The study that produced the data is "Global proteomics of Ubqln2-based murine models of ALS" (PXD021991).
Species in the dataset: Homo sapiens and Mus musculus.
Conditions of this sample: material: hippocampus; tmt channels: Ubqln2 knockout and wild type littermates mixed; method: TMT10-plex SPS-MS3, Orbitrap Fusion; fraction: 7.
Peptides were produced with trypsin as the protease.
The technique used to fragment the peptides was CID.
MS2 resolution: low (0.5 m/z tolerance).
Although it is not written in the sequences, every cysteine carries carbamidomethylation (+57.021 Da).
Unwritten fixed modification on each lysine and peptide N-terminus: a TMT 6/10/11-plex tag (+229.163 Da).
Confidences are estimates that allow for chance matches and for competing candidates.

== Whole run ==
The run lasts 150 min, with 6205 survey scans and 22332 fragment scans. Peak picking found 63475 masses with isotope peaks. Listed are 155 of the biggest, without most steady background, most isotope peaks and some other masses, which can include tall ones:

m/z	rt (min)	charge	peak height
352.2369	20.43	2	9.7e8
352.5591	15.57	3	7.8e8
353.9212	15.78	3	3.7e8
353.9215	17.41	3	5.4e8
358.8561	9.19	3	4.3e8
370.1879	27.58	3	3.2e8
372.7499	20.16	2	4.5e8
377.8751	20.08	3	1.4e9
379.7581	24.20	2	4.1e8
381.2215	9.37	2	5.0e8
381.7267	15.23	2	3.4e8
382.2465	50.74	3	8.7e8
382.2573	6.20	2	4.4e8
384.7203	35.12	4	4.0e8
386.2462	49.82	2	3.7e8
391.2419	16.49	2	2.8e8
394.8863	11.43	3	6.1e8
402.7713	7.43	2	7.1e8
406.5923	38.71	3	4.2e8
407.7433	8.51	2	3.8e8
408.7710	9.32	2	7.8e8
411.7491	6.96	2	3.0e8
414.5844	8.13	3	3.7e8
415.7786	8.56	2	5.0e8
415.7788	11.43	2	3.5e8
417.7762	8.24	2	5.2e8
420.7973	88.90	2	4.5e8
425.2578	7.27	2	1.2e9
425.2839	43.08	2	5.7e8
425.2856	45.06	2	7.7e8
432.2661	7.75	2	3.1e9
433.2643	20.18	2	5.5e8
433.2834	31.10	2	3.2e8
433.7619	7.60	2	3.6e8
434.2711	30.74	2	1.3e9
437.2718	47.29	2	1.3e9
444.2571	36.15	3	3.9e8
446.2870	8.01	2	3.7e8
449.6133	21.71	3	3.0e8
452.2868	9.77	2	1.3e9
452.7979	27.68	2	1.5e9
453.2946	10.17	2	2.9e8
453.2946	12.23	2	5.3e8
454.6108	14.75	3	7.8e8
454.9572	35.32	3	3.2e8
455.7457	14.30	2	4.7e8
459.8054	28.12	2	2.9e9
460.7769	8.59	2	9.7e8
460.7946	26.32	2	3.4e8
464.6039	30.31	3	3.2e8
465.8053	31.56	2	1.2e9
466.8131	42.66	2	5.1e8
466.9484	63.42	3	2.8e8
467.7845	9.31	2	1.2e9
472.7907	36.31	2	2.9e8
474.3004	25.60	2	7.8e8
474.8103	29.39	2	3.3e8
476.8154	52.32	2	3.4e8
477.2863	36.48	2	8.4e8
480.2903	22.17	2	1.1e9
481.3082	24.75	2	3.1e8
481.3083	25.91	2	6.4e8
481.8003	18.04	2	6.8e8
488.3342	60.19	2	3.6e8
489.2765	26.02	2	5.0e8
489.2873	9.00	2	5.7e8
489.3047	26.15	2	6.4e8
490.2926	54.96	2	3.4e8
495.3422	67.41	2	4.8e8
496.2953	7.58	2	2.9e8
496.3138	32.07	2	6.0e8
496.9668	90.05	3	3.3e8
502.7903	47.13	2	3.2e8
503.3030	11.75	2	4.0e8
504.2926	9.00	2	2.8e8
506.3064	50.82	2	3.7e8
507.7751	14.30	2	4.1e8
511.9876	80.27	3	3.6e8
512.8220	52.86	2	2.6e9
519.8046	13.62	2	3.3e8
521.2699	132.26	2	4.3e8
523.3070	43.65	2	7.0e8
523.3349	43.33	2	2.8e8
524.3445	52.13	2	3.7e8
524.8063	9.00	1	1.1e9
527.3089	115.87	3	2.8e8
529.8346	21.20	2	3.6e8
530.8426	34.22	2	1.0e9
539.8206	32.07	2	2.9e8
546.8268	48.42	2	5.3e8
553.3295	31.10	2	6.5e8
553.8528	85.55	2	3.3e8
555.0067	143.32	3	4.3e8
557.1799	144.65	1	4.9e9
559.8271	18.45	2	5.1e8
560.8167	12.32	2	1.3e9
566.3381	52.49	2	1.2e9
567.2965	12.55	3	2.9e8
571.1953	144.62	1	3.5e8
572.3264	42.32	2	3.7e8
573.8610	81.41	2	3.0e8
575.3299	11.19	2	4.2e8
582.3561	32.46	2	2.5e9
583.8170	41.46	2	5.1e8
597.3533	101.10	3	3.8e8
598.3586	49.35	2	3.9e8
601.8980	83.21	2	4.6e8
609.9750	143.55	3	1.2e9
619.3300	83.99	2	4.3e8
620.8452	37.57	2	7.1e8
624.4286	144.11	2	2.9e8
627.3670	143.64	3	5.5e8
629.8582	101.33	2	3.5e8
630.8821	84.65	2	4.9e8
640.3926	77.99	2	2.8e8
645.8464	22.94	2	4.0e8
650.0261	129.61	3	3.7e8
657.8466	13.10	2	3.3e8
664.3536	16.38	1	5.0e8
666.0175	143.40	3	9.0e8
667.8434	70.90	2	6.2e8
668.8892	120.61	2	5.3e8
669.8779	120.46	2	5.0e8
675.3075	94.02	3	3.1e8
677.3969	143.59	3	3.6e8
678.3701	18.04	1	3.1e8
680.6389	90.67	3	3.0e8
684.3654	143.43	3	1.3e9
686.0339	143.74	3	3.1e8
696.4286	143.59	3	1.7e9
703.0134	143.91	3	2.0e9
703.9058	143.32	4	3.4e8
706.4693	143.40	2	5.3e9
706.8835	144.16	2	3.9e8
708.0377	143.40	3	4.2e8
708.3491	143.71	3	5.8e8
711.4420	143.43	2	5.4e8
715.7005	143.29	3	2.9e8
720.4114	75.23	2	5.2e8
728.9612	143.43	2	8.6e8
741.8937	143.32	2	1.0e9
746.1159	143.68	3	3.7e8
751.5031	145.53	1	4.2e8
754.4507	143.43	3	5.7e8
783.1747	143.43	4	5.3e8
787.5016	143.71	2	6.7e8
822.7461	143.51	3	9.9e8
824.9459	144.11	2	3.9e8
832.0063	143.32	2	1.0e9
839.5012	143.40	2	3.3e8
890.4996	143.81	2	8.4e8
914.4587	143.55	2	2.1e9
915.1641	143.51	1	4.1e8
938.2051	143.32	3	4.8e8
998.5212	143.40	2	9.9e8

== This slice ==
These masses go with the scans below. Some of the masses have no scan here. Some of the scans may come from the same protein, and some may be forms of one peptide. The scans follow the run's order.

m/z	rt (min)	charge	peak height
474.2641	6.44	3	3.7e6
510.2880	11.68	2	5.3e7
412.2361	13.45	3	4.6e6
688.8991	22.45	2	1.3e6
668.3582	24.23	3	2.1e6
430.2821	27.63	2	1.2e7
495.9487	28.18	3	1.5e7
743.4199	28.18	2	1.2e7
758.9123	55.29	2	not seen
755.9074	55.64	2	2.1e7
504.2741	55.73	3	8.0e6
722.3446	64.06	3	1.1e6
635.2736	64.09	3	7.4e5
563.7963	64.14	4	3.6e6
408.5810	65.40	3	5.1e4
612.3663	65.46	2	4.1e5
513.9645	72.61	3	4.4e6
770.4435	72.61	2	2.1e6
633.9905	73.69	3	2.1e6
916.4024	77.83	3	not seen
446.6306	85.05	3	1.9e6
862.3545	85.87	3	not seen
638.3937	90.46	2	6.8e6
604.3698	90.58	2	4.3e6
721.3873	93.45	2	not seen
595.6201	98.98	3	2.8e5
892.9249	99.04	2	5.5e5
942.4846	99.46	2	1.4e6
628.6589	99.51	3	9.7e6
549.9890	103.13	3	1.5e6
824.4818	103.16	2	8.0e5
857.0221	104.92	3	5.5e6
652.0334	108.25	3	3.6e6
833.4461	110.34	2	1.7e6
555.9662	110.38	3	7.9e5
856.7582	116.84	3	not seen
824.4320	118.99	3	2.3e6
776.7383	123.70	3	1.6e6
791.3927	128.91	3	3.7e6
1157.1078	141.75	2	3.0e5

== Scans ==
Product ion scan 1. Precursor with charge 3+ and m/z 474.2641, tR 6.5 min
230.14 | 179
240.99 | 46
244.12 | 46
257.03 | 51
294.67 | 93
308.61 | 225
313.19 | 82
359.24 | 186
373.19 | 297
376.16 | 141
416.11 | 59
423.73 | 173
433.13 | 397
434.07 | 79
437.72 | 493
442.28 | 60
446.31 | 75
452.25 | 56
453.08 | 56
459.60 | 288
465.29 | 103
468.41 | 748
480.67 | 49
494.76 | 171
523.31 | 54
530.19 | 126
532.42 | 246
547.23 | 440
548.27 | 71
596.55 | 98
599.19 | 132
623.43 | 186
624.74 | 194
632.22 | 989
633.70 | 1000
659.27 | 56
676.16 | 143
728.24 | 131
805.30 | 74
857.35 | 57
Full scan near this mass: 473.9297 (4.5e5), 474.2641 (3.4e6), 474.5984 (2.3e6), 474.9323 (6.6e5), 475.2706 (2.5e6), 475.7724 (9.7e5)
Ion assignments: y1 +K 376.16 | y2 +G 433.13 | y3 +N 547.23 | y4 +E 676.16 | y5 +E 805.30 | b2^2 +RT 244.12 | b3^2 +E 308.61 | b4^2 +E 373.19 | b5^2 +E 437.72 | b6^2 +N 494.76 | b7^2 +G 523.31 | y1-NH3 359.24 | y2-NH3 416.11 | y3-NH3 530.19 | y4-NH3 659.27 | b3-NH3 599.19 | b5-NH3 857.35 | precursor-H2O^3 468.41 | y2 isotope 434.07 | y3 isotope 548.27
Match: RTEEENGK
Conf.: 99%

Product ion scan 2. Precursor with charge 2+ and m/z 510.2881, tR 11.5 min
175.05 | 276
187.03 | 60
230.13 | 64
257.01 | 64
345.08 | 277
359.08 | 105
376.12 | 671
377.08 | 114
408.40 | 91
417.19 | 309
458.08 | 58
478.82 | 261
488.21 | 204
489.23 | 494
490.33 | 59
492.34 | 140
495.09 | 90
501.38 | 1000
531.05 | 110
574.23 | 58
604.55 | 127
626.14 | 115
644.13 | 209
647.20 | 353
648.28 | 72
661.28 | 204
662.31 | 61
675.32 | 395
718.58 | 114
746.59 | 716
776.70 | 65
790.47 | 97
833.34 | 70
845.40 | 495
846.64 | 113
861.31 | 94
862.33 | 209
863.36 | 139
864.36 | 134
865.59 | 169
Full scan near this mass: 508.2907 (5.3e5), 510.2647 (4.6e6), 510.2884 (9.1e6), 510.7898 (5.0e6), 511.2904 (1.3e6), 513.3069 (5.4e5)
Ion assignments: y1 +R 175.05 | y5 574.23 | y6 +T 675.32 | b1 +D 345.08 | b4 +TSN 647.20 | b6 +VV 845.40 | y2-NH3 257.01 | precursor-H2O^2 501.38 | b4 isotope 648.28
Match: DTSNVVR
Conf.: 95%

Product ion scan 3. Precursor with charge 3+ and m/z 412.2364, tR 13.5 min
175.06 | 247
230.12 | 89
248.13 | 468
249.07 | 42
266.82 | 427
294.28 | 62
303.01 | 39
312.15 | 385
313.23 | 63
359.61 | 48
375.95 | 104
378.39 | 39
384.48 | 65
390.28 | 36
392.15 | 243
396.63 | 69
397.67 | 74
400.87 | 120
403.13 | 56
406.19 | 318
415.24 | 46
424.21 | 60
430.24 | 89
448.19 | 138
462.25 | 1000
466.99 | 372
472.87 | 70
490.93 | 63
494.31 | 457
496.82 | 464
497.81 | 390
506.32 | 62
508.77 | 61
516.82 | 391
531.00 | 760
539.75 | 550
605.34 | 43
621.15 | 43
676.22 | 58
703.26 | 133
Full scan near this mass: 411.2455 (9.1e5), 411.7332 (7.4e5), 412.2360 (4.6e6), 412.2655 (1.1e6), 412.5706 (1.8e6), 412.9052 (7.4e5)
Ion assignments: none made
Match: no peptide assigned

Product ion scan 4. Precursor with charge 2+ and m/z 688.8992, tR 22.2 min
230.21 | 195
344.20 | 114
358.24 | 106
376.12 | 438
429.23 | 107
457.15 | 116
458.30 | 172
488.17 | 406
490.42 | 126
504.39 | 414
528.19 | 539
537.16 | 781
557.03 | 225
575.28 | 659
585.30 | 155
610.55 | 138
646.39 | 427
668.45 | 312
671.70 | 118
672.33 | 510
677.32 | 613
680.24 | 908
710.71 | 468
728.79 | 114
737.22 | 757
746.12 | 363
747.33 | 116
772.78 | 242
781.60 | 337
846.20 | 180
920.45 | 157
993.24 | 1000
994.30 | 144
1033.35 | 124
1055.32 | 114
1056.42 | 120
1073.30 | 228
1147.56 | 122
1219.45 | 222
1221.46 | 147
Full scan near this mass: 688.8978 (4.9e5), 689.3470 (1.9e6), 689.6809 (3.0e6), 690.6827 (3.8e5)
Ion assignments: y1 +K 376.12 | y2 +N 490.42 | y6 920.45 | y7 +I 1033.35 | b1 +N 344.20 | b2 +I 457.15 | b3 +Q 585.30 | y1-H2O 358.24 | a2 429.23 | precursor-H2O^2 680.24
Match: NIQTNSNK
Conf.: 95%

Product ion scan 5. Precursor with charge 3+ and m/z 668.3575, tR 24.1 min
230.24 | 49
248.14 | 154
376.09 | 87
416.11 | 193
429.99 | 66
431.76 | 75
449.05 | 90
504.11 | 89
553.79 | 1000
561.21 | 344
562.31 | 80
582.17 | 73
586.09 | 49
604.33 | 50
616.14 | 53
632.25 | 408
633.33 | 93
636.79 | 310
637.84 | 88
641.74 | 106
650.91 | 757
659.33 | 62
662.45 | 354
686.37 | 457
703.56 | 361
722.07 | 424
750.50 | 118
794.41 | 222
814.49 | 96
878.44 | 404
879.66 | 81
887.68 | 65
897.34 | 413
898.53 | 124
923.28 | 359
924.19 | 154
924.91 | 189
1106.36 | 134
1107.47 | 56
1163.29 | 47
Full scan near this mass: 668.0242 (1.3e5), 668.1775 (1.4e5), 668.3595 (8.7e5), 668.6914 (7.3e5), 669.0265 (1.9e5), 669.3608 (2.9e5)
Ion assignments: y1 +K 376.09 | y2 +Q 504.11 | y3 +G 561.21 | y4 +A 632.25 | y13^2 794.41 | b2 +EG 416.11 | b10^2 650.91 | b11^2 +A 686.37 | b12^2 +A 722.07 | b14^2 +GQ 814.49 | b10-H2O^2 641.74 | b13^2 or y12-NH3^2 750.50 | precursor-H2O^3 662.45 | y3 isotope 562.31 | y4 isotope 633.33
Match: EGAALDQDN[Deamidated]RAAGQK
Conf.: 70%
Could also be: EGAALDQ[Deamidated]DNRAAGQK (25%)
The fragments leave the site open.

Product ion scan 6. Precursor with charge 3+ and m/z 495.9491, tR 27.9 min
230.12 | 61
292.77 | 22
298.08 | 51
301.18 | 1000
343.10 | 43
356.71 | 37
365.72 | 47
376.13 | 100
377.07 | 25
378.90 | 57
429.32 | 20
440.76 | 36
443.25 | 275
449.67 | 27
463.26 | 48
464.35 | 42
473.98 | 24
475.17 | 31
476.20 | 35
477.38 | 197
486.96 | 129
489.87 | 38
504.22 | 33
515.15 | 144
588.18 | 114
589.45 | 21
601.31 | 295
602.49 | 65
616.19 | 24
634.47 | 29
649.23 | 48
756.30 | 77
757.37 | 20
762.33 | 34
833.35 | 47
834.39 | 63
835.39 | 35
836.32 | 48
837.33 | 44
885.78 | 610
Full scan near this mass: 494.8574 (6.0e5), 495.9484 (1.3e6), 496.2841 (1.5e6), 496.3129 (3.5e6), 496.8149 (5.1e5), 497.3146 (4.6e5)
Ion assignments: y1 +K 376.13 | y2 +Q 504.22 | y3 +P 601.31 | y3^2 301.18 | y4^2 +E 365.72 | y6^2 +PA 449.67 | b3 +TQE 588.18 | b4^2 +P 343.10 | b5 +A 756.30 | b6^2 +E 443.25 | y1 isotope 377.07 | y3 isotope 602.49 | b5 isotope 757.37
Match: TQEPAEPQK
Conf.: 99%

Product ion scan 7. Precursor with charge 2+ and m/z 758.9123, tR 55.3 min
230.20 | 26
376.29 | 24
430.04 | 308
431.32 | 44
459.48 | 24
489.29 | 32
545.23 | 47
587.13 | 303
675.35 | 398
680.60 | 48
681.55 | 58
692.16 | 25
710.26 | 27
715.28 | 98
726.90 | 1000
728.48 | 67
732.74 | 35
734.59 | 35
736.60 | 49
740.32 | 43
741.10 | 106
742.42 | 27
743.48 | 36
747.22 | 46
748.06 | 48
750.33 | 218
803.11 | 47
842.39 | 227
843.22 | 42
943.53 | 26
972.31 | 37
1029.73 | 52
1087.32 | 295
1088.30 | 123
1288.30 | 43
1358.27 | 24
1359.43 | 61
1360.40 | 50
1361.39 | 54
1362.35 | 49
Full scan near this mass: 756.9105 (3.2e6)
Ion assignments: y4 430.04 | y5 +N[Deamidated] 545.23 | y8 +SPL 842.39 | b4 675.35 | b7 +SPL 972.31 | b8 +N[Deamidated] 1087.32 | a2 431.32 | y8 isotope 843.22 | b8 isotope 1088.30
Match: TQTDSPLN[Deamidated]GVVR
Conf.: 40%
Could also be: something else (60%)

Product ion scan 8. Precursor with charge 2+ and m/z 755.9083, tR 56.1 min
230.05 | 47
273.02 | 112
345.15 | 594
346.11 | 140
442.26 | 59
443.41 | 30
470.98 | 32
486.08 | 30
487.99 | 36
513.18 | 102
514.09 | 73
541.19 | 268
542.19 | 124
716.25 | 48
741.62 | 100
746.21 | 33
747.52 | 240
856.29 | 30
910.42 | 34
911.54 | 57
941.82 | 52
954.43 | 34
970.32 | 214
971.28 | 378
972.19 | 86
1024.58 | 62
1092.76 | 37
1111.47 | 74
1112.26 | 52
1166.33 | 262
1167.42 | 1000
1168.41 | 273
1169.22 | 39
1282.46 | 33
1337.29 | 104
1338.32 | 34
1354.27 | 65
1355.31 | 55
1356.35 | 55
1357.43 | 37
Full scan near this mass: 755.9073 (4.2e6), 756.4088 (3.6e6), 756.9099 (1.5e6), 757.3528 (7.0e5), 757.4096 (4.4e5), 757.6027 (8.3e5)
Ion assignments: y4 487.99 | y9 970.32 | y11 +PV 1166.33 | b1 +D 345.15 | b2 +P 442.26 | b3 +V 541.19 | b7 910.42 | y4-NH3 470.98 | y8-NH3 856.29 | a3 513.18 | b3 isotope 542.19
Match: DPVPQSGLSPER
Conf.: 90%

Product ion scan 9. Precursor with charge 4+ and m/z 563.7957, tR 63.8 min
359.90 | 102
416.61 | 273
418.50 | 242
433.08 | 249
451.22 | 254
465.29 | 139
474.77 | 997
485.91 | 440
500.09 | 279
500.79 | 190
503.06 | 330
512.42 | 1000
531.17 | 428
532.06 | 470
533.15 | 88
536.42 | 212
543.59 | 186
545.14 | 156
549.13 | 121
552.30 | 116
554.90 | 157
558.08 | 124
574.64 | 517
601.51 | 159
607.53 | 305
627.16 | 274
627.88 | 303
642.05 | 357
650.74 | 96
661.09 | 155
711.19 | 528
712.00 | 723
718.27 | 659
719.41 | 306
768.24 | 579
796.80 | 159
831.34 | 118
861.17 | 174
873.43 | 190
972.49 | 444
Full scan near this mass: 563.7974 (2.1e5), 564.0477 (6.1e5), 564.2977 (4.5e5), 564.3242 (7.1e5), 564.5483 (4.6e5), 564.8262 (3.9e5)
Ion assignments: y3 +EER 433.08 | y4 +V 532.06 | y5 +E 661.09 | y6 +G 718.27 | y7 +L 831.34 | y12^2 642.05 | b8^2 485.91 | b11^2 +PGE 627.16 | b13^2 +PA 711.19 | b13^3 474.77 | b14^2 +L 768.24 | b15^2 +G 796.80 | b16^2 +E 861.17 | b17^3 +V 607.53 | b4 or b14^3 512.42 | y4 isotope 533.15 | y6 isotope 719.41
Match: GAPGHALHPGEPALGEVEER
Conf.: 99%

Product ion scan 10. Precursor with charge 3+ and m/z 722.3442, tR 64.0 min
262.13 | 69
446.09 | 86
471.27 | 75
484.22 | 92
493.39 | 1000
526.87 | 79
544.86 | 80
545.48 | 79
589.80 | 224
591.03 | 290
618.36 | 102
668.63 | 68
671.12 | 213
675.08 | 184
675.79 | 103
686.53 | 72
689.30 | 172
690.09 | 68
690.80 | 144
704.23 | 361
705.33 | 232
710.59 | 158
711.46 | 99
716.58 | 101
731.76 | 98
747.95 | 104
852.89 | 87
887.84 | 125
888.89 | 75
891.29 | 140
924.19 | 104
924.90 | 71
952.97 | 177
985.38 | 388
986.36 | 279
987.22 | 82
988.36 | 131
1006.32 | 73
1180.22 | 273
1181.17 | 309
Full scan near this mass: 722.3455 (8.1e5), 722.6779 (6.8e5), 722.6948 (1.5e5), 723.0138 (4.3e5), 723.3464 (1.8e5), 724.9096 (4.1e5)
Ion assignments: y2 +SR 262.13 | y6 704.23 | y9 +PAL 985.38 | y9^2 493.39 | b3 +AGI 471.27 | b4 +M[Oxidation] 618.36 | b5 +A 689.30 | b7 +SD 891.29 | b7^2 446.09 | b9^2 +CE 591.03 | b11^2 +PA 675.08 | b12^2 +L 731.76 | b14^2 +NQ 852.89 | b15^2 +A 887.84 | y9-H2O^2 484.22 | precursor-H2O^3 716.58 | y9 isotope 986.36
Match: AGIM[Oxidation]ASDCEPALNQAESR
Conf.: 99%

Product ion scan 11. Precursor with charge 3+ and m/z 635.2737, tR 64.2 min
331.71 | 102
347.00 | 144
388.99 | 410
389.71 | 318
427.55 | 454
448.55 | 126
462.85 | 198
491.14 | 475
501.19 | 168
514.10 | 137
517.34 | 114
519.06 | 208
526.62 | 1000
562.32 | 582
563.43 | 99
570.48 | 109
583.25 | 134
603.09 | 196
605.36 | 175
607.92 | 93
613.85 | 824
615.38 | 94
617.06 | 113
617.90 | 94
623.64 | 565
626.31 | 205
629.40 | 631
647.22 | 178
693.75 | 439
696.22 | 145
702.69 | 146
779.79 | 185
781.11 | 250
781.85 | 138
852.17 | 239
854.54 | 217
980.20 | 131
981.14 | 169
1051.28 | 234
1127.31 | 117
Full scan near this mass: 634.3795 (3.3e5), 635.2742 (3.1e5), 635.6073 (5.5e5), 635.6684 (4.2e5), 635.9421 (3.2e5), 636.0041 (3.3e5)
Ion assignments: y3 +GDR 347.00 | y5 +GD 519.06 | y7 +FD 781.11 | y8 +A 852.17 | y10 +GA 980.20 | y11 +F 1127.31 | b4^2 331.71 | b5^2 +D 388.99 | b6^2 +F 462.85 | b7 +G 981.14 | b8^2 +A 526.62 | b9^2 +A 562.32 | b11^2 +FD 693.75 | b13^2 +GD 779.79 | y6-NH3 617.06 | b7^2 or y10^2 491.14 | precursor-H2O^3 629.40
Match: SGEHDFGAAFDGDGDR, carrying a sodium ion in place of a proton (+21.982 Da) at an undetermined site
Conf.: 90%

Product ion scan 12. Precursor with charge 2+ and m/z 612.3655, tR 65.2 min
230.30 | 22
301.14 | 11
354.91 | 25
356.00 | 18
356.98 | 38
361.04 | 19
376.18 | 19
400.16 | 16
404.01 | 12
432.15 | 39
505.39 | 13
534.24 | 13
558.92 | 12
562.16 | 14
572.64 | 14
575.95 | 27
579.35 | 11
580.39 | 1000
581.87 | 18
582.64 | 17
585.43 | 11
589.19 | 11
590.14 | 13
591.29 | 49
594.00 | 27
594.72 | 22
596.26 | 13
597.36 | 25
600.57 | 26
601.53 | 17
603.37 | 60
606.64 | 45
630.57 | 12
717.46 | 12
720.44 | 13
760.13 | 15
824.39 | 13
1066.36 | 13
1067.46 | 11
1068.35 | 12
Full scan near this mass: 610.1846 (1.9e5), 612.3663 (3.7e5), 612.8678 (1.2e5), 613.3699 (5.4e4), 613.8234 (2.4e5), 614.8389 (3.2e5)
Ion assignments: precursor-H2O^2 603.37
Match: AVAM[Oxidation]VMK
Conf.: 90%

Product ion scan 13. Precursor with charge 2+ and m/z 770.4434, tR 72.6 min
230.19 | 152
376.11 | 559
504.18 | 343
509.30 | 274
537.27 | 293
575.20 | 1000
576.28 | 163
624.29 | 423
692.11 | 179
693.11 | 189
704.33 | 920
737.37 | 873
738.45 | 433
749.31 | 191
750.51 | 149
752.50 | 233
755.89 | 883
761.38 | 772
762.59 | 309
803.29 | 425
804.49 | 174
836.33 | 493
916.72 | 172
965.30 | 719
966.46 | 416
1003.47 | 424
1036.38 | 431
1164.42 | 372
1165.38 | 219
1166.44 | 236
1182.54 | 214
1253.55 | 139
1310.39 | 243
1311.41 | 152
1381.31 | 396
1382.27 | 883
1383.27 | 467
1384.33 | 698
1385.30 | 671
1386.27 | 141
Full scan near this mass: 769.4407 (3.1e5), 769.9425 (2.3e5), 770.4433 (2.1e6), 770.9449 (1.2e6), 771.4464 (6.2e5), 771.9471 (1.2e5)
Ion assignments: y1 +K 376.11 | y2 +Q 504.18 | y3 +A 575.20 | y4 +E 704.33 | y5 +V 803.29 | y7 +SL 1003.47 | y8 +Y 1166.44 | y9 +S 1253.55 | b3 +GSY 537.27 | b4 +S 624.29 | b5 +L 737.37 | b6 +V 836.33 | b7 +E 965.30 | b8 +A 1036.38 | b9 +Q 1164.42 | precursor-H2O^2 761.38 | y3 isotope 576.28 | b5 isotope 738.45 | b7 isotope 966.46 | b9 isotope 1165.38
Match: GSYSLVEAQK
Conf.: 99%

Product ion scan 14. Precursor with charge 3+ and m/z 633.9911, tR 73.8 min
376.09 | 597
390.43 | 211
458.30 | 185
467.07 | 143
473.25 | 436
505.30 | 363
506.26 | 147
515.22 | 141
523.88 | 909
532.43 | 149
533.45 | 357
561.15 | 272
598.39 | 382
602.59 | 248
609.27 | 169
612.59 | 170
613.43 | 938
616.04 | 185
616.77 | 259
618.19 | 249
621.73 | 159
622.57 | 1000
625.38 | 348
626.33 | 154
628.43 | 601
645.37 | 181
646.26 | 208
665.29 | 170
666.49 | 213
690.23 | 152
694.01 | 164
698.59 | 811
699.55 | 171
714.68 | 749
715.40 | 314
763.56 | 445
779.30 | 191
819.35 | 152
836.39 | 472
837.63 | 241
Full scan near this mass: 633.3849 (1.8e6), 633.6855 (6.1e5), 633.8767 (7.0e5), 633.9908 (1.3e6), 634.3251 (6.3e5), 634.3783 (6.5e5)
Ion assignments: y1 +K 376.09 | y2 +E 505.30 | y3 +C 665.29 | y4 +N 779.30 | y4^2 390.43 | y5 +G 836.39 | b10^2 618.19 | b11^2 +C 698.59 | y5-NH3 819.35 | b8-H2O^2 523.88 | y2 isotope 506.26
Match: M[Oxidation]DASLSTLGNCEK
Conf.: 99%

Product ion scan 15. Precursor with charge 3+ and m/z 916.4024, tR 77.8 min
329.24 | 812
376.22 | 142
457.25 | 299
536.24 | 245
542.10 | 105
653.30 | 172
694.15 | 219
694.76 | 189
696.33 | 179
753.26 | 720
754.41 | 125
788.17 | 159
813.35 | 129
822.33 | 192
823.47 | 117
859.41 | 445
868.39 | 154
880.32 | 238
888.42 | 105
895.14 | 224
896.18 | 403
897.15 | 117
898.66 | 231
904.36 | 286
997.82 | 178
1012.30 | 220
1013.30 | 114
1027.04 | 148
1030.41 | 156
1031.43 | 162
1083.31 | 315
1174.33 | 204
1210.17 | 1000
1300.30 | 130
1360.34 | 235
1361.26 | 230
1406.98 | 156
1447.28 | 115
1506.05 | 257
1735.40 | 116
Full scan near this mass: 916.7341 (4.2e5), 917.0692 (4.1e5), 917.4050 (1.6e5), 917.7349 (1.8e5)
Ion assignments: y1 +K 376.22 | y2 +C 536.24 | y3 +C 696.33 | y4 +G 753.26 | y5^2 +C 457.25 | y6 +V 1012.30 | y7 +A 1083.31 | y7^2 542.10 | y9 +GC 1300.30 | y10^2 +S 694.15 | y14^2 859.41 | y21^2 1210.17 | b1 +V 329.24 | b5 653.30 | b6 +C 813.35 | b8 +GC 1030.41 | b10 +GS 1174.33 | b12 +GE 1360.34 | b16 1735.40 | b16^2 868.39 | b18^2 +VC 997.82 | y5-H2O 895.14 | y5-NH3 896.18 | y13-NH3^2 or y13-H2O^2 822.33 | y4 isotope 754.41 | y5-NH3 isotope 897.15 | y6 isotope 1013.30 | b12 isotope 1361.26
Match: VPGGICGCGSGESGCAVCGCCK
Conf.: 99%

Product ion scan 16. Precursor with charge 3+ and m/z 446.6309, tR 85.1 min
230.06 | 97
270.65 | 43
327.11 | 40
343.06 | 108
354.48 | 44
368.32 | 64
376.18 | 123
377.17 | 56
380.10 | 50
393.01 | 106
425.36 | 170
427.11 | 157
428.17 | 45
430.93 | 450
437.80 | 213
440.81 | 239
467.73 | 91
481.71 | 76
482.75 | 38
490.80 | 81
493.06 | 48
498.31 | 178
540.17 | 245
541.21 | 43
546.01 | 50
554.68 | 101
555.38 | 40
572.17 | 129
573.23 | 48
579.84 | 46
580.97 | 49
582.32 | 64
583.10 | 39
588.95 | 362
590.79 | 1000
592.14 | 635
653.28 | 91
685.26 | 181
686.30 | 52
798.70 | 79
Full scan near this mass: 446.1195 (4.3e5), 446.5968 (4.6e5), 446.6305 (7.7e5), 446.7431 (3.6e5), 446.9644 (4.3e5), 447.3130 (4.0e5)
Ion assignments: y1 +K 376.18 | y6^2 498.31 | b1 +I 343.06 | b4^2 +VHR 368.32 | b5^2 +N 425.36 | precursor-H2O^3 440.81
Match: IVHRNLK
Conf.: 70%
Could also be: something else (30%)

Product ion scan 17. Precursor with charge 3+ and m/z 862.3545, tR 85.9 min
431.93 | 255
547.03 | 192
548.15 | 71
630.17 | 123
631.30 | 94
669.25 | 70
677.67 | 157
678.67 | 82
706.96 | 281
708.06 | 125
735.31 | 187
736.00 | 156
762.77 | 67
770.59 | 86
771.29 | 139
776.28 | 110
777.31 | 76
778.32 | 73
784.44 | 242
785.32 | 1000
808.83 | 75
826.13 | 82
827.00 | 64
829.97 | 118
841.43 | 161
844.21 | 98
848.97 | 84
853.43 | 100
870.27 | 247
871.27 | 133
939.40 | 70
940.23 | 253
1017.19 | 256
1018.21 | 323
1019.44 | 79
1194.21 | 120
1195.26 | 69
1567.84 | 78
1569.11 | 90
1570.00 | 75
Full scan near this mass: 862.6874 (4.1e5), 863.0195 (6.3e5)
Ion assignments: y3 +PCR 431.93 | y4 +D 547.03 | y5 +C 706.96 | y6 +Y 870.27 | y7 +F 1017.19 | b4 630.17 | b8 1194.21 | b9^2 +C 677.67 | b10^2 +D 735.31 | b11^2 +V 785.32 | b13^2 +FY 940.23 | y4 isotope 548.15 | y5 isotope 708.06 | y6 isotope 871.27 | b8 isotope 1195.26
Match: EATVM[Oxidation]CEQCDVFYCDPCR
Conf.: 90%

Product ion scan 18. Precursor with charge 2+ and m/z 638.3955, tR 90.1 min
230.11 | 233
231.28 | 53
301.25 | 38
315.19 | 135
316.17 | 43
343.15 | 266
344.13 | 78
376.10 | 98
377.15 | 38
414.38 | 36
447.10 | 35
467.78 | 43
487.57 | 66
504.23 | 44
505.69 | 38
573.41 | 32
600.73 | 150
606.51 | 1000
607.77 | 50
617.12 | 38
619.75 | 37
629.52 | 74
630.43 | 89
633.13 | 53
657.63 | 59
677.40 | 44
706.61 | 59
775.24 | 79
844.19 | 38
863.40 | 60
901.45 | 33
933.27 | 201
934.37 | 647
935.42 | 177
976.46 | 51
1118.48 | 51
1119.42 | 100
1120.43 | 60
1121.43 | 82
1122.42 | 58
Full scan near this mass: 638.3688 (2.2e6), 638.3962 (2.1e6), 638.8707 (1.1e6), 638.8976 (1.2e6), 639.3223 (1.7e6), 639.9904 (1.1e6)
Ion assignments: y1 +K 376.10 | b1 +A 301.25 | b2 +L 414.38 | precursor-H2O^2 629.52
Match: ALGTAWAK
Conf.: 90%

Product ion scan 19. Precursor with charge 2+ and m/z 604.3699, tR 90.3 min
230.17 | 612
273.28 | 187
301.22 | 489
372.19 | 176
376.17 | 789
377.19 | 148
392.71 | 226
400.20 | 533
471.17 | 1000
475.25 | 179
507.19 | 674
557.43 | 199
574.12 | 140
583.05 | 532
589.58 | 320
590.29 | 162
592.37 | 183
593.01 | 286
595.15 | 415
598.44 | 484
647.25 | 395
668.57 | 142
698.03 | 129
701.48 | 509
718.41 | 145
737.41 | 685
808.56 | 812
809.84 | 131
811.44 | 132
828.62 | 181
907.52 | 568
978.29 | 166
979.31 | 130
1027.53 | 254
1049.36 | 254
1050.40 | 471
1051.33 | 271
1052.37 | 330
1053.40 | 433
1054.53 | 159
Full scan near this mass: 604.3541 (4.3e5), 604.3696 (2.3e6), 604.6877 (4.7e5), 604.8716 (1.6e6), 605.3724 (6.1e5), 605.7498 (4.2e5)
Ion assignments: y1 +K 376.17 | y2 +M 507.19 | y4 +MV 737.41 | y5 +A 808.56 | y6 +V 907.52 | b1 +A 301.22 | b2 +V 400.20 | b3 +A 471.17 | b5 +MV 701.48 | a1 273.28 | a2 372.19 | precursor-H2O^2 595.15 | y1 isotope 377.19
Match: AVAMVMK
Conf.: 95%

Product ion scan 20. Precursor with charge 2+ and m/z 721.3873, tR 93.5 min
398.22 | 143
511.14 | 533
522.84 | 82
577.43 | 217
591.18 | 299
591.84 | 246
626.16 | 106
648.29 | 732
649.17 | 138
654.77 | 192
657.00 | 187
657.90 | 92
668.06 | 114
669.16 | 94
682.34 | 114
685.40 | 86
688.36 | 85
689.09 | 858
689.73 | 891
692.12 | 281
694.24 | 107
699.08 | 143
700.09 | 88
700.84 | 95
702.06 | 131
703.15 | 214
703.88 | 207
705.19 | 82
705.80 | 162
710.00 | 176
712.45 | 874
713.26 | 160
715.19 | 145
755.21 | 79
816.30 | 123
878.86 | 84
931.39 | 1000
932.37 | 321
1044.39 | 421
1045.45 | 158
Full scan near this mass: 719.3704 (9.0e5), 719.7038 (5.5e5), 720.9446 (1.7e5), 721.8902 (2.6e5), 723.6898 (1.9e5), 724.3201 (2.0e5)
Ion assignments: y3 +HNQ 398.22 | y4 +L 511.14 | y5 +D 626.16 | b4 703.15 | b5 +L 816.30 | b6 +D 931.39 | b7 +L 1044.39 | b9^2 +HN 648.29 | b4-H2O 685.40 | precursor-H2O^2 712.45 | b6 isotope 932.37 | b7 isotope 1045.45
Match: TCVILDLHNQ
Conf.: 98%

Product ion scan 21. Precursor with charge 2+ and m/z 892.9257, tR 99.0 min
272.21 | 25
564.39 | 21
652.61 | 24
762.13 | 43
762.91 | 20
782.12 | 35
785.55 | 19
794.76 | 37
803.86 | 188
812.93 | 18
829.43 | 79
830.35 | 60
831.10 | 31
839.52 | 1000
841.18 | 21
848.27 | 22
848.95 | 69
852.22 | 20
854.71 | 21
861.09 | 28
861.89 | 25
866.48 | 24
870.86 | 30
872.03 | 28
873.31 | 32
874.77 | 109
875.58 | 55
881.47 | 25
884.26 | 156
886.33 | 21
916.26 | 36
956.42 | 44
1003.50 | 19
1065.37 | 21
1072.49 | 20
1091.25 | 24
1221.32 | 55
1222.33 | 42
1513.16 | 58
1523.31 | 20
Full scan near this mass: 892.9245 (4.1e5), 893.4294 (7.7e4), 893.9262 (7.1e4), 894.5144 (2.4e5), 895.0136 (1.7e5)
Ion assignments: y8 782.12 | b5 829.43 | b6 +S 916.26 | b7 +S 1003.50 | b9 +SM 1221.32 | y9-NH3 852.22 | b8-H2O 1072.49 | b9 isotope 1222.33
Match: LEEDISSSMTNSTAA
Conf.: 90%

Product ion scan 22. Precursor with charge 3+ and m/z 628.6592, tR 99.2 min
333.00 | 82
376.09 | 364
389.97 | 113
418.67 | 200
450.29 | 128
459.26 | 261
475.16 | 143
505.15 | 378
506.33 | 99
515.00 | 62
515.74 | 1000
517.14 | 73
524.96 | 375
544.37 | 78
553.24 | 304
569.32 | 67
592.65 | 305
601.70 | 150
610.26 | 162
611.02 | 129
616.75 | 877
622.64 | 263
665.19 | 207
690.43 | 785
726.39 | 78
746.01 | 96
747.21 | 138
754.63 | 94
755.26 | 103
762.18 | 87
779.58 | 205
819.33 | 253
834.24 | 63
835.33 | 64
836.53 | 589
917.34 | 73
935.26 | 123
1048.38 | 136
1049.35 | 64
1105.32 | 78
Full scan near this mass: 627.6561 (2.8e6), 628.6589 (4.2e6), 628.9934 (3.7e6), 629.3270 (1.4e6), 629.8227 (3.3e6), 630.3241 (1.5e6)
Against scan 14, this peptide measures about 16.00 Da lighter. Recurring here: that scan's y1, y2, y3 and y4^2. Moved by the same mass, divided by the ion's charge: that scan's b10^2 to 610.26, b11^2 to 690.43.
Ion assignments: y1 +K 376.09 | y2 +E 505.15 | y3 +C 665.19 | y4^2 +N 389.97 | y5^2 +G 418.67 | y6^2 +L 475.16 | y8^2 +ST 569.32 | b5 747.21 | b6 +S 834.24 | b7 +T 935.26 | b8 +L 1048.38 | b8^2 524.96 | b9 +G 1105.32 | b9^2 553.24 | b10^2 +N 610.26 | b11^2 +C 690.43 | b12^2 +E 755.26 | y5-NH3 819.33 | y9-H2O^2 616.75 | b7-H2O 917.34 | b7-H2O^2 459.26 | b8-H2O^2 515.74 | b9-H2O^2 544.37 | y3^2 or a1 333.00 | b10-H2O^2 or b10-NH3^2 601.70 | y12^2 or y4-NH3 762.18 | precursor-H2O^3 622.64 | y2 isotope 506.33 | b8 isotope 1049.35
Match: MDASLSTLGNCEK
Conf.: 99%

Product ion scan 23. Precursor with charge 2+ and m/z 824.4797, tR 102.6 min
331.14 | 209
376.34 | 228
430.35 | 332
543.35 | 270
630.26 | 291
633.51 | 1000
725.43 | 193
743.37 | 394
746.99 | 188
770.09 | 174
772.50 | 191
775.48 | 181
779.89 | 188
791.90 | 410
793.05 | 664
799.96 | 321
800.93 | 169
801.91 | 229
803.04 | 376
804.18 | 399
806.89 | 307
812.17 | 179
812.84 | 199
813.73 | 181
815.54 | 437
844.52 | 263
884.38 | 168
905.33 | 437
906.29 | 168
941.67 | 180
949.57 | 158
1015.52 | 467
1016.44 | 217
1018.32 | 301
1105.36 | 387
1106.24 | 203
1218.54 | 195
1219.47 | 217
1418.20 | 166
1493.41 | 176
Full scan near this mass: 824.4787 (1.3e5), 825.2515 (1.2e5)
Ion assignments: y1 +K 376.34 | y3 +PC 633.51 | y5 +GN 804.18 | y6 +T 905.33 | y7 +L 1018.32 | y8 +S 1105.36 | y9 +L 1218.54 | b1 +T 331.14 | b2 +V 430.35 | b3 +L 543.35 | b4 +S 630.26 | b5 +L 743.37 | b6 +T 844.52 | b8 +GN 1015.52 | b5-H2O 725.43 | precursor-H2O^2 815.54 | y6 isotope 906.29 | b8 isotope 1016.44 | y8 isotope 1106.24
Match: TVLSLTGNPCK
Conf.: 99%

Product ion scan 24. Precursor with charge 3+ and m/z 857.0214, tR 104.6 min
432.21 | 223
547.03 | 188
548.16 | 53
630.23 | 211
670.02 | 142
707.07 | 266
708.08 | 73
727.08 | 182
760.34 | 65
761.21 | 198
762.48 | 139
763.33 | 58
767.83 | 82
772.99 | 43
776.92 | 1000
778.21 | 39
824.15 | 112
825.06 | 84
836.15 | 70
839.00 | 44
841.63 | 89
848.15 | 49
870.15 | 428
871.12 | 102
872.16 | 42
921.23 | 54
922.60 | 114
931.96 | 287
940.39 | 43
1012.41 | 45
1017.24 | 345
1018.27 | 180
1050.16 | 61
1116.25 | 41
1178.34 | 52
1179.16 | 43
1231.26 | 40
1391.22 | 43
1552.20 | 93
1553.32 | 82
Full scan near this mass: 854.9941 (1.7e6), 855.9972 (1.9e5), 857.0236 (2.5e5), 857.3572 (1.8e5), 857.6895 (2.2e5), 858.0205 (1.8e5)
Compared with scan 17, this peptide measures about 16.00 Da lighter. The peaks in common include scan 17's b4, y3, y4, y5, y6 and y7. Moved by the same mass, divided by the ion's charge: that scan's b8 to 1178.34, b9^2 to 670.02, b10^2 to 727.08, b11^2 to 776.92, b13^2 to 931.96.
Ion assignments: y3 +PCR 432.21 | y4 +D 547.03 | y5 +C 707.07 | y6 +Y 870.15 | y7 +F 1017.24 | y8 +V 1116.25 | y9 +D 1231.26 | y10 +C 1391.22 | y11^2 +Q 760.34 | b4 630.23 | b5 +M 761.21 | b6 +C 921.23 | b8 +EQ 1178.34 | b9^2 +C 670.02 | b10^2 +D 727.08 | b11^2 +V 776.92 | b13^2 +FY 931.96 | b11-H2O^2 767.83 | b13-H2O^2 922.60 | y4 isotope 548.16 | y5 isotope 708.08 | y6 isotope 871.12 | y7 isotope 1018.27 | b8 isotope 1179.16
Match: EATVMCEQCDVFYCDPCR
Conf.: 99%

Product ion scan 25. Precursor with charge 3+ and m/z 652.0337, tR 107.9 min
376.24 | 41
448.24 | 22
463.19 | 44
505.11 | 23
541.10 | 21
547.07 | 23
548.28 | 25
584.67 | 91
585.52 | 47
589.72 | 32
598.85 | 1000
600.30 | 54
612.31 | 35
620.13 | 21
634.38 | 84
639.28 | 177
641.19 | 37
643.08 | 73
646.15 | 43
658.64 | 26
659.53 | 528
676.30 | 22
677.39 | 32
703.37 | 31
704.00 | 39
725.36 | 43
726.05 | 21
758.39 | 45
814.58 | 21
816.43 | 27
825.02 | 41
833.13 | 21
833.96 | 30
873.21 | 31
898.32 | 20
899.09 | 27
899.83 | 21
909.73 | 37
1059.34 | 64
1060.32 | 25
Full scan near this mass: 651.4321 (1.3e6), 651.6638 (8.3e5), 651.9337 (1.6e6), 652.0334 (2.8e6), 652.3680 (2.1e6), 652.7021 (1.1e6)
Ion assignments: y1 +K 376.24 | y2 +S 463.19 | y4 +PV 659.53 | b8 1059.34 | b10-H2O^2 639.28 | y9^2 or b9^2 598.85 | b8 isotope 1060.32
Match: AVNMLDADHVPVSK
Conf.: 98%

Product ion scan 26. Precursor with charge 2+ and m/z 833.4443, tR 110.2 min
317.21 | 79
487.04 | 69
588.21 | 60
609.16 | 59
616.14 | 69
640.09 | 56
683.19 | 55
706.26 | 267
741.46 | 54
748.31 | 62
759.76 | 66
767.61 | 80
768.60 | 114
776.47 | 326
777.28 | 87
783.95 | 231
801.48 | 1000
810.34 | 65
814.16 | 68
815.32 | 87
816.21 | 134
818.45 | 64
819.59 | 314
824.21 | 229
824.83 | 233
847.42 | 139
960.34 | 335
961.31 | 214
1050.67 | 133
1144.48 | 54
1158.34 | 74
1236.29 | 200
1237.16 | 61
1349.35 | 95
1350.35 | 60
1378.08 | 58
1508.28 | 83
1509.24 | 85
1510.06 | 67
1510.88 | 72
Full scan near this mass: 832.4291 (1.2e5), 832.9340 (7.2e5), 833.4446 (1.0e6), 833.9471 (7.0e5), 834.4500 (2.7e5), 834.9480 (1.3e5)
Ion assignments: y5 609.16 | y6 +P 706.26 | y7 +L 819.59 | y9 +CA 1050.67 | y11 +GE 1236.29 | y12 +I 1349.35 | b1 +S 317.21 | b3 +IG 487.04 | b4 +E 616.14 | b5 +C 776.47 | b6 +A 847.42 | b7 +L 960.34 | b9 +PS 1144.48 | a4 588.21 | a5 748.31 | precursor-H2O^2 824.21 | b5 isotope 777.28 | b7 isotope 961.31 | y11 isotope 1237.16 | y12 isotope 1350.35
Match: SIGECALPSAYIR
Conf.: 99%

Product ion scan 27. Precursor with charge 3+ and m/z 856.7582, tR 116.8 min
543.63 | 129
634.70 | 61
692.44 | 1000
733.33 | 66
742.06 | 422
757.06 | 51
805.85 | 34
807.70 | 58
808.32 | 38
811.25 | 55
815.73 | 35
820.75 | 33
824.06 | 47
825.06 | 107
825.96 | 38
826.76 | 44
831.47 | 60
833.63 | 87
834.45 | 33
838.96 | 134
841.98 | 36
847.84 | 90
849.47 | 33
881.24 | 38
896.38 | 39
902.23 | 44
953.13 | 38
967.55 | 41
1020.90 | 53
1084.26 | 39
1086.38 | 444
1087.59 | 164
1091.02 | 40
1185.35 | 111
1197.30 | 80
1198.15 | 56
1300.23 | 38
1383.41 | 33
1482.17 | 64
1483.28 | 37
Ion assignments: y7 902.23 | y9 +PS 1086.38 | y9^2 543.63 | y10 +V 1185.35 | b8^2 634.70 | b9 +D 1383.41 | b9^2 692.44 | b10^2 +V 742.06 | b12^2 +PS 833.63 | b18^2 1197.30 | b12-H2O^2 825.06
Match: RVYNFCAQDVPSAQQWVDR
Conf.: 90%

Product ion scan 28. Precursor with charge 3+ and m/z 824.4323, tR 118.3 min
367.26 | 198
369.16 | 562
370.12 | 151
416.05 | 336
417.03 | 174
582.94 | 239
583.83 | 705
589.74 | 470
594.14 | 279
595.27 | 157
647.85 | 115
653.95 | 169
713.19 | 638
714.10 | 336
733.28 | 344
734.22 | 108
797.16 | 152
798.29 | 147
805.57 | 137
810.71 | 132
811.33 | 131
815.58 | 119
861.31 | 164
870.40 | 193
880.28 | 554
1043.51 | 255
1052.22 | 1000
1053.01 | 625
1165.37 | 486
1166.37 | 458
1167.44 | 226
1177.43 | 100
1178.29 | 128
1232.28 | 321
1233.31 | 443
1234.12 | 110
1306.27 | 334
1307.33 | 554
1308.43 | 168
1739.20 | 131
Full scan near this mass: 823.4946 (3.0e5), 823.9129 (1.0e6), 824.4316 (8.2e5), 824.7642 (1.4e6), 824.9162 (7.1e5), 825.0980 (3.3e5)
Ion assignments: y3 +PPR 369.16 | y7 733.28 | y7^2 367.26 | y11 1165.37 | y11^2 582.94 | y12^2 +E 647.85 | y17^2 880.28 | b4 713.19 | b9 1177.43 | b10 +E 1306.27 | b10^2 653.95 | b14^2 870.40 | b18^2 1052.22 | b13-H2O^2 or b13-NH3^2 810.71 | b14-H2O^2 or b14-NH3^2 861.31 | b18-NH3^2 or b18-H2O^2 1043.51 | y3 isotope 370.12 | b4 isotope 714.10 | y7 isotope 734.22
Match: QEPEPGPNVEPSFTPPAVPPR
Conf.: 90%

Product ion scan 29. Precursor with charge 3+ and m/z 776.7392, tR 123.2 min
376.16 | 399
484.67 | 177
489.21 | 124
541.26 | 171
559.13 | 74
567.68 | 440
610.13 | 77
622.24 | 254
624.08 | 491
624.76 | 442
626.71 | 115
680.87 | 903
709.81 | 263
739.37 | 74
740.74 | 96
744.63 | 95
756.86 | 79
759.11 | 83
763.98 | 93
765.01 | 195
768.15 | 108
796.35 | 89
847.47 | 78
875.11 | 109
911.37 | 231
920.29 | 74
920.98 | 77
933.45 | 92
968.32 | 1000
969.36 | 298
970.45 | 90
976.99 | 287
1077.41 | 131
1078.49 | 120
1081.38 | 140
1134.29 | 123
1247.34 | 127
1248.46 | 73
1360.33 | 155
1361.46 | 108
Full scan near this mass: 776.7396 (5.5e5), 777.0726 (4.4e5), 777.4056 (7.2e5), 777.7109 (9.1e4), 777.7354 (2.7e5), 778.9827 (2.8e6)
Ion assignments: y1 +K 376.16 | y2 +L 489.21 | y4 +CM[Oxidation] 796.35 | y5 +D 911.37 | y6 +G 968.32 | y6^2 484.67 | y7 +L 1081.38 | y7^2 541.26 | y9^2 +GL 626.71 | b4 622.24 | b8 1077.41 | b9 +G 1134.29 | b9^2 567.68 | b10^2 +L 624.08 | b11^2 +L 680.87 | b12^2 +G 709.81 | b16^2 976.99 | y6 isotope 969.36
Match: ATGYPQTEGLLGDCM[Oxidation]LK
Conf.: 99%

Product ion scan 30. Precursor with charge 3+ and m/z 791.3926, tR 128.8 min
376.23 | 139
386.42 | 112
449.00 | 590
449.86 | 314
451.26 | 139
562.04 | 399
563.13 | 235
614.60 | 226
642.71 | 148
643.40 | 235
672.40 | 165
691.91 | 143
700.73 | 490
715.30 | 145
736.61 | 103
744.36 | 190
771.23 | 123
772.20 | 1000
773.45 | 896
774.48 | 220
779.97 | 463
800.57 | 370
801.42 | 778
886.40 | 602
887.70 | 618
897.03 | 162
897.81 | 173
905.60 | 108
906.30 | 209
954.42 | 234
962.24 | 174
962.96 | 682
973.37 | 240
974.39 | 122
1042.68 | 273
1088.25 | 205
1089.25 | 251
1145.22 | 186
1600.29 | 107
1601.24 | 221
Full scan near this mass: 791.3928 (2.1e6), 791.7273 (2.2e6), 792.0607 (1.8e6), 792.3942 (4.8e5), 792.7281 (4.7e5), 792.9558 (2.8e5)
Ion assignments: y3 +CNR 449.00 | y4 +L 562.04 | y6 +PI 772.20 | y6^2 386.42 | y7^2 +E 451.26 | y10^2 +PDN 614.60 | y11^2 +G 642.71 | y12^2 +D 700.73 | b4 672.40 | b6 +DV 886.40 | b7 +S 973.37 | b8 +D 1088.25 | b9 +G 1145.22 | b12^2 +PDN 736.61 | b13^2 +E 800.57 | b15^2 +PI 906.30 | b16^2 +L 962.24 | b17^2 +C 1042.68 | b15-H2O^2 897.03 | b7 isotope 974.39
Match: SIELDVSDGPDNEPILCNR
Conf.: 99%

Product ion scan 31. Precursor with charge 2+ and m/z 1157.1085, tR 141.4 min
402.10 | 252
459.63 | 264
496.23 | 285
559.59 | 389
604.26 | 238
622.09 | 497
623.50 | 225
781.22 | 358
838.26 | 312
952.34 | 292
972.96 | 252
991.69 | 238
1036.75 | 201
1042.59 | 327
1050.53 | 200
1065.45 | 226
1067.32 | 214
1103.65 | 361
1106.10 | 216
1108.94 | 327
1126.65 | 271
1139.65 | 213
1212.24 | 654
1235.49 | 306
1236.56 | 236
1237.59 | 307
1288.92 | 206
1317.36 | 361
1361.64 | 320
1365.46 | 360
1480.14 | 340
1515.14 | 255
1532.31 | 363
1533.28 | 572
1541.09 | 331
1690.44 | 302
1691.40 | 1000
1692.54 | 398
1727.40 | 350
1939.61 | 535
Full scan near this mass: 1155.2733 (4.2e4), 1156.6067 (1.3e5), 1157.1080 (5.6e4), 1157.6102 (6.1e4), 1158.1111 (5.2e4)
Ion assignments: y6 952.34 | y7 +L 1065.45 | y9 +GL 1235.49 | y13 1690.44 | b2 +AT 402.10 | b4 +GY 622.09 | b13 1532.31 | b4-H2O 604.26 | y9 isotope 1236.56
Match: ATGYPQTEGLLGDCMLK selected as M+1
Conf.: 99%

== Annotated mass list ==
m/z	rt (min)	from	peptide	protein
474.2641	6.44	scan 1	RTEEENGK	Pdxdc1 (or a close relative)
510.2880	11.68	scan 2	DTSNVVR	Camkv
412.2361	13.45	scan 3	unknown	-
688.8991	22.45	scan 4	NIQTNSNK	Pkp2
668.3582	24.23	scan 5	EGAALDQDN[Deamidated]RAAGQK (site uncertain)	Map1a
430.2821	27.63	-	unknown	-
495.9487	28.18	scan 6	TQEPAEPQK	Map1a
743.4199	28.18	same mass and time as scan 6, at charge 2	TQEPAEPQK	Map1a
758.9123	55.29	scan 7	TQTDSPLN[Deamidated]GVVR (only a guess)	Vcam1, if the peptide is right
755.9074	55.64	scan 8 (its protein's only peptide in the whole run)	DPVPQSGLSPER	Slc30a3 (rests on one peptide)
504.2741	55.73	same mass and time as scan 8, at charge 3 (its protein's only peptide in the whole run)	DPVPQSGLSPER	Slc30a3 (rests on one peptide)
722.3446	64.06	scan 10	AGIM[Oxidation]ASDCEPALNQAESR	Ncdn
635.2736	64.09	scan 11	SGEHDFGAAFDGDGDR with a sodium ion in place of a proton (+21.982 Da); the site is not settled	Pgm1
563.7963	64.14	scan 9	GAPGHALHPGEPALGEVEER	Map1a
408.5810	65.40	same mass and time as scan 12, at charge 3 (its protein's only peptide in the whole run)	AVAM[Oxidation]VMK	Pex5l (rests on one peptide)
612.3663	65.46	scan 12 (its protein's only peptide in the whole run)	AVAM[Oxidation]VMK	Pex5l (rests on one peptide)
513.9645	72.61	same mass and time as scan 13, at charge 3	GSYSLVEAQK	Vcam1
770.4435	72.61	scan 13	GSYSLVEAQK	Vcam1
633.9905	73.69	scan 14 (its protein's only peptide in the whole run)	M[Oxidation]DASLSTLGNCEK	Dnal1 (rests on one peptide)
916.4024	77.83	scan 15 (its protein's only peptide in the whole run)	VPGGICGCGSGESGCAVCGCCK	Mycbp2 (rests on one peptide)
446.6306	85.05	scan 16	IVHRNLK (uncertain)	Camkv (or a close relative), if the peptide is right
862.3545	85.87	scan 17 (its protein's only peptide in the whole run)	EATVM[Oxidation]CEQCDVFYCDPCR	Trim9 (rests on one peptide)
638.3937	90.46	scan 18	ALGTAWAK	Tenm2
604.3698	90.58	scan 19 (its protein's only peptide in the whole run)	AVAMVMK	Pex5l (rests on one peptide)
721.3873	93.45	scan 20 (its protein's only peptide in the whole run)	TCVILDLHNQ	Asph (or a close relative) (rests on one peptide)
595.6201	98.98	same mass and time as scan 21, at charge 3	LEEDISSSMTNSTAA	Pcbp2
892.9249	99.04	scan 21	LEEDISSSMTNSTAA	Pcbp2
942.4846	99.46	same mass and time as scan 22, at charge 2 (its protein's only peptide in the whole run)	MDASLSTLGNCEK	Dnal1 (rests on one peptide)
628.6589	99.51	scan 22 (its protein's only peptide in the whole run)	MDASLSTLGNCEK	Dnal1 (rests on one peptide)
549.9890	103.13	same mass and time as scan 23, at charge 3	TVLSLTGNPCK	Ubr4
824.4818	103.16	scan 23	TVLSLTGNPCK	Ubr4
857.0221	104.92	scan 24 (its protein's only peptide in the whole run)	EATVMCEQCDVFYCDPCR	Trim9 (rests on one peptide)
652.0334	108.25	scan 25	AVNMLDADHVPVSK	Pkp2
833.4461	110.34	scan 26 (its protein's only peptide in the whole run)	SIGECALPSAYIR	Ralgapa1 (rests on one peptide)
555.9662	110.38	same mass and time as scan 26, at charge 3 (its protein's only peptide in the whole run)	SIGECALPSAYIR	Ralgapa1 (rests on one peptide)
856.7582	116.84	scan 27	RVYNFCAQDVPSAQQWVDR	Sbf1
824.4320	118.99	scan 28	QEPEPGPNVEPSFTPPAVPPR	Map1a
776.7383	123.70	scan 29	ATGYPQTEGLLGDCM[Oxidation]LK	Sh3gl3
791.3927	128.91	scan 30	SIELDVSDGPDNEPILCNR	Plcl1
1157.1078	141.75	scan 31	ATGYPQTEGLLGDCMLK selected as M+1	Sh3gl3

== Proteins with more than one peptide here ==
- Scans 4 and 25: 2 peptides of Plakophilin-2 (Pkp2, Q9CQ73). These scans cover residues 314-327 and 550-557 of its 795 residues.
- Scans 5, 6, 9 and 28: 4 peptides of Microtubule-associated protein 1A (Map1a, Q9QYR6). These scans cover residues 959-978, 1113-1121, 1533-1547 and 2018-2038 of its 2776 residues.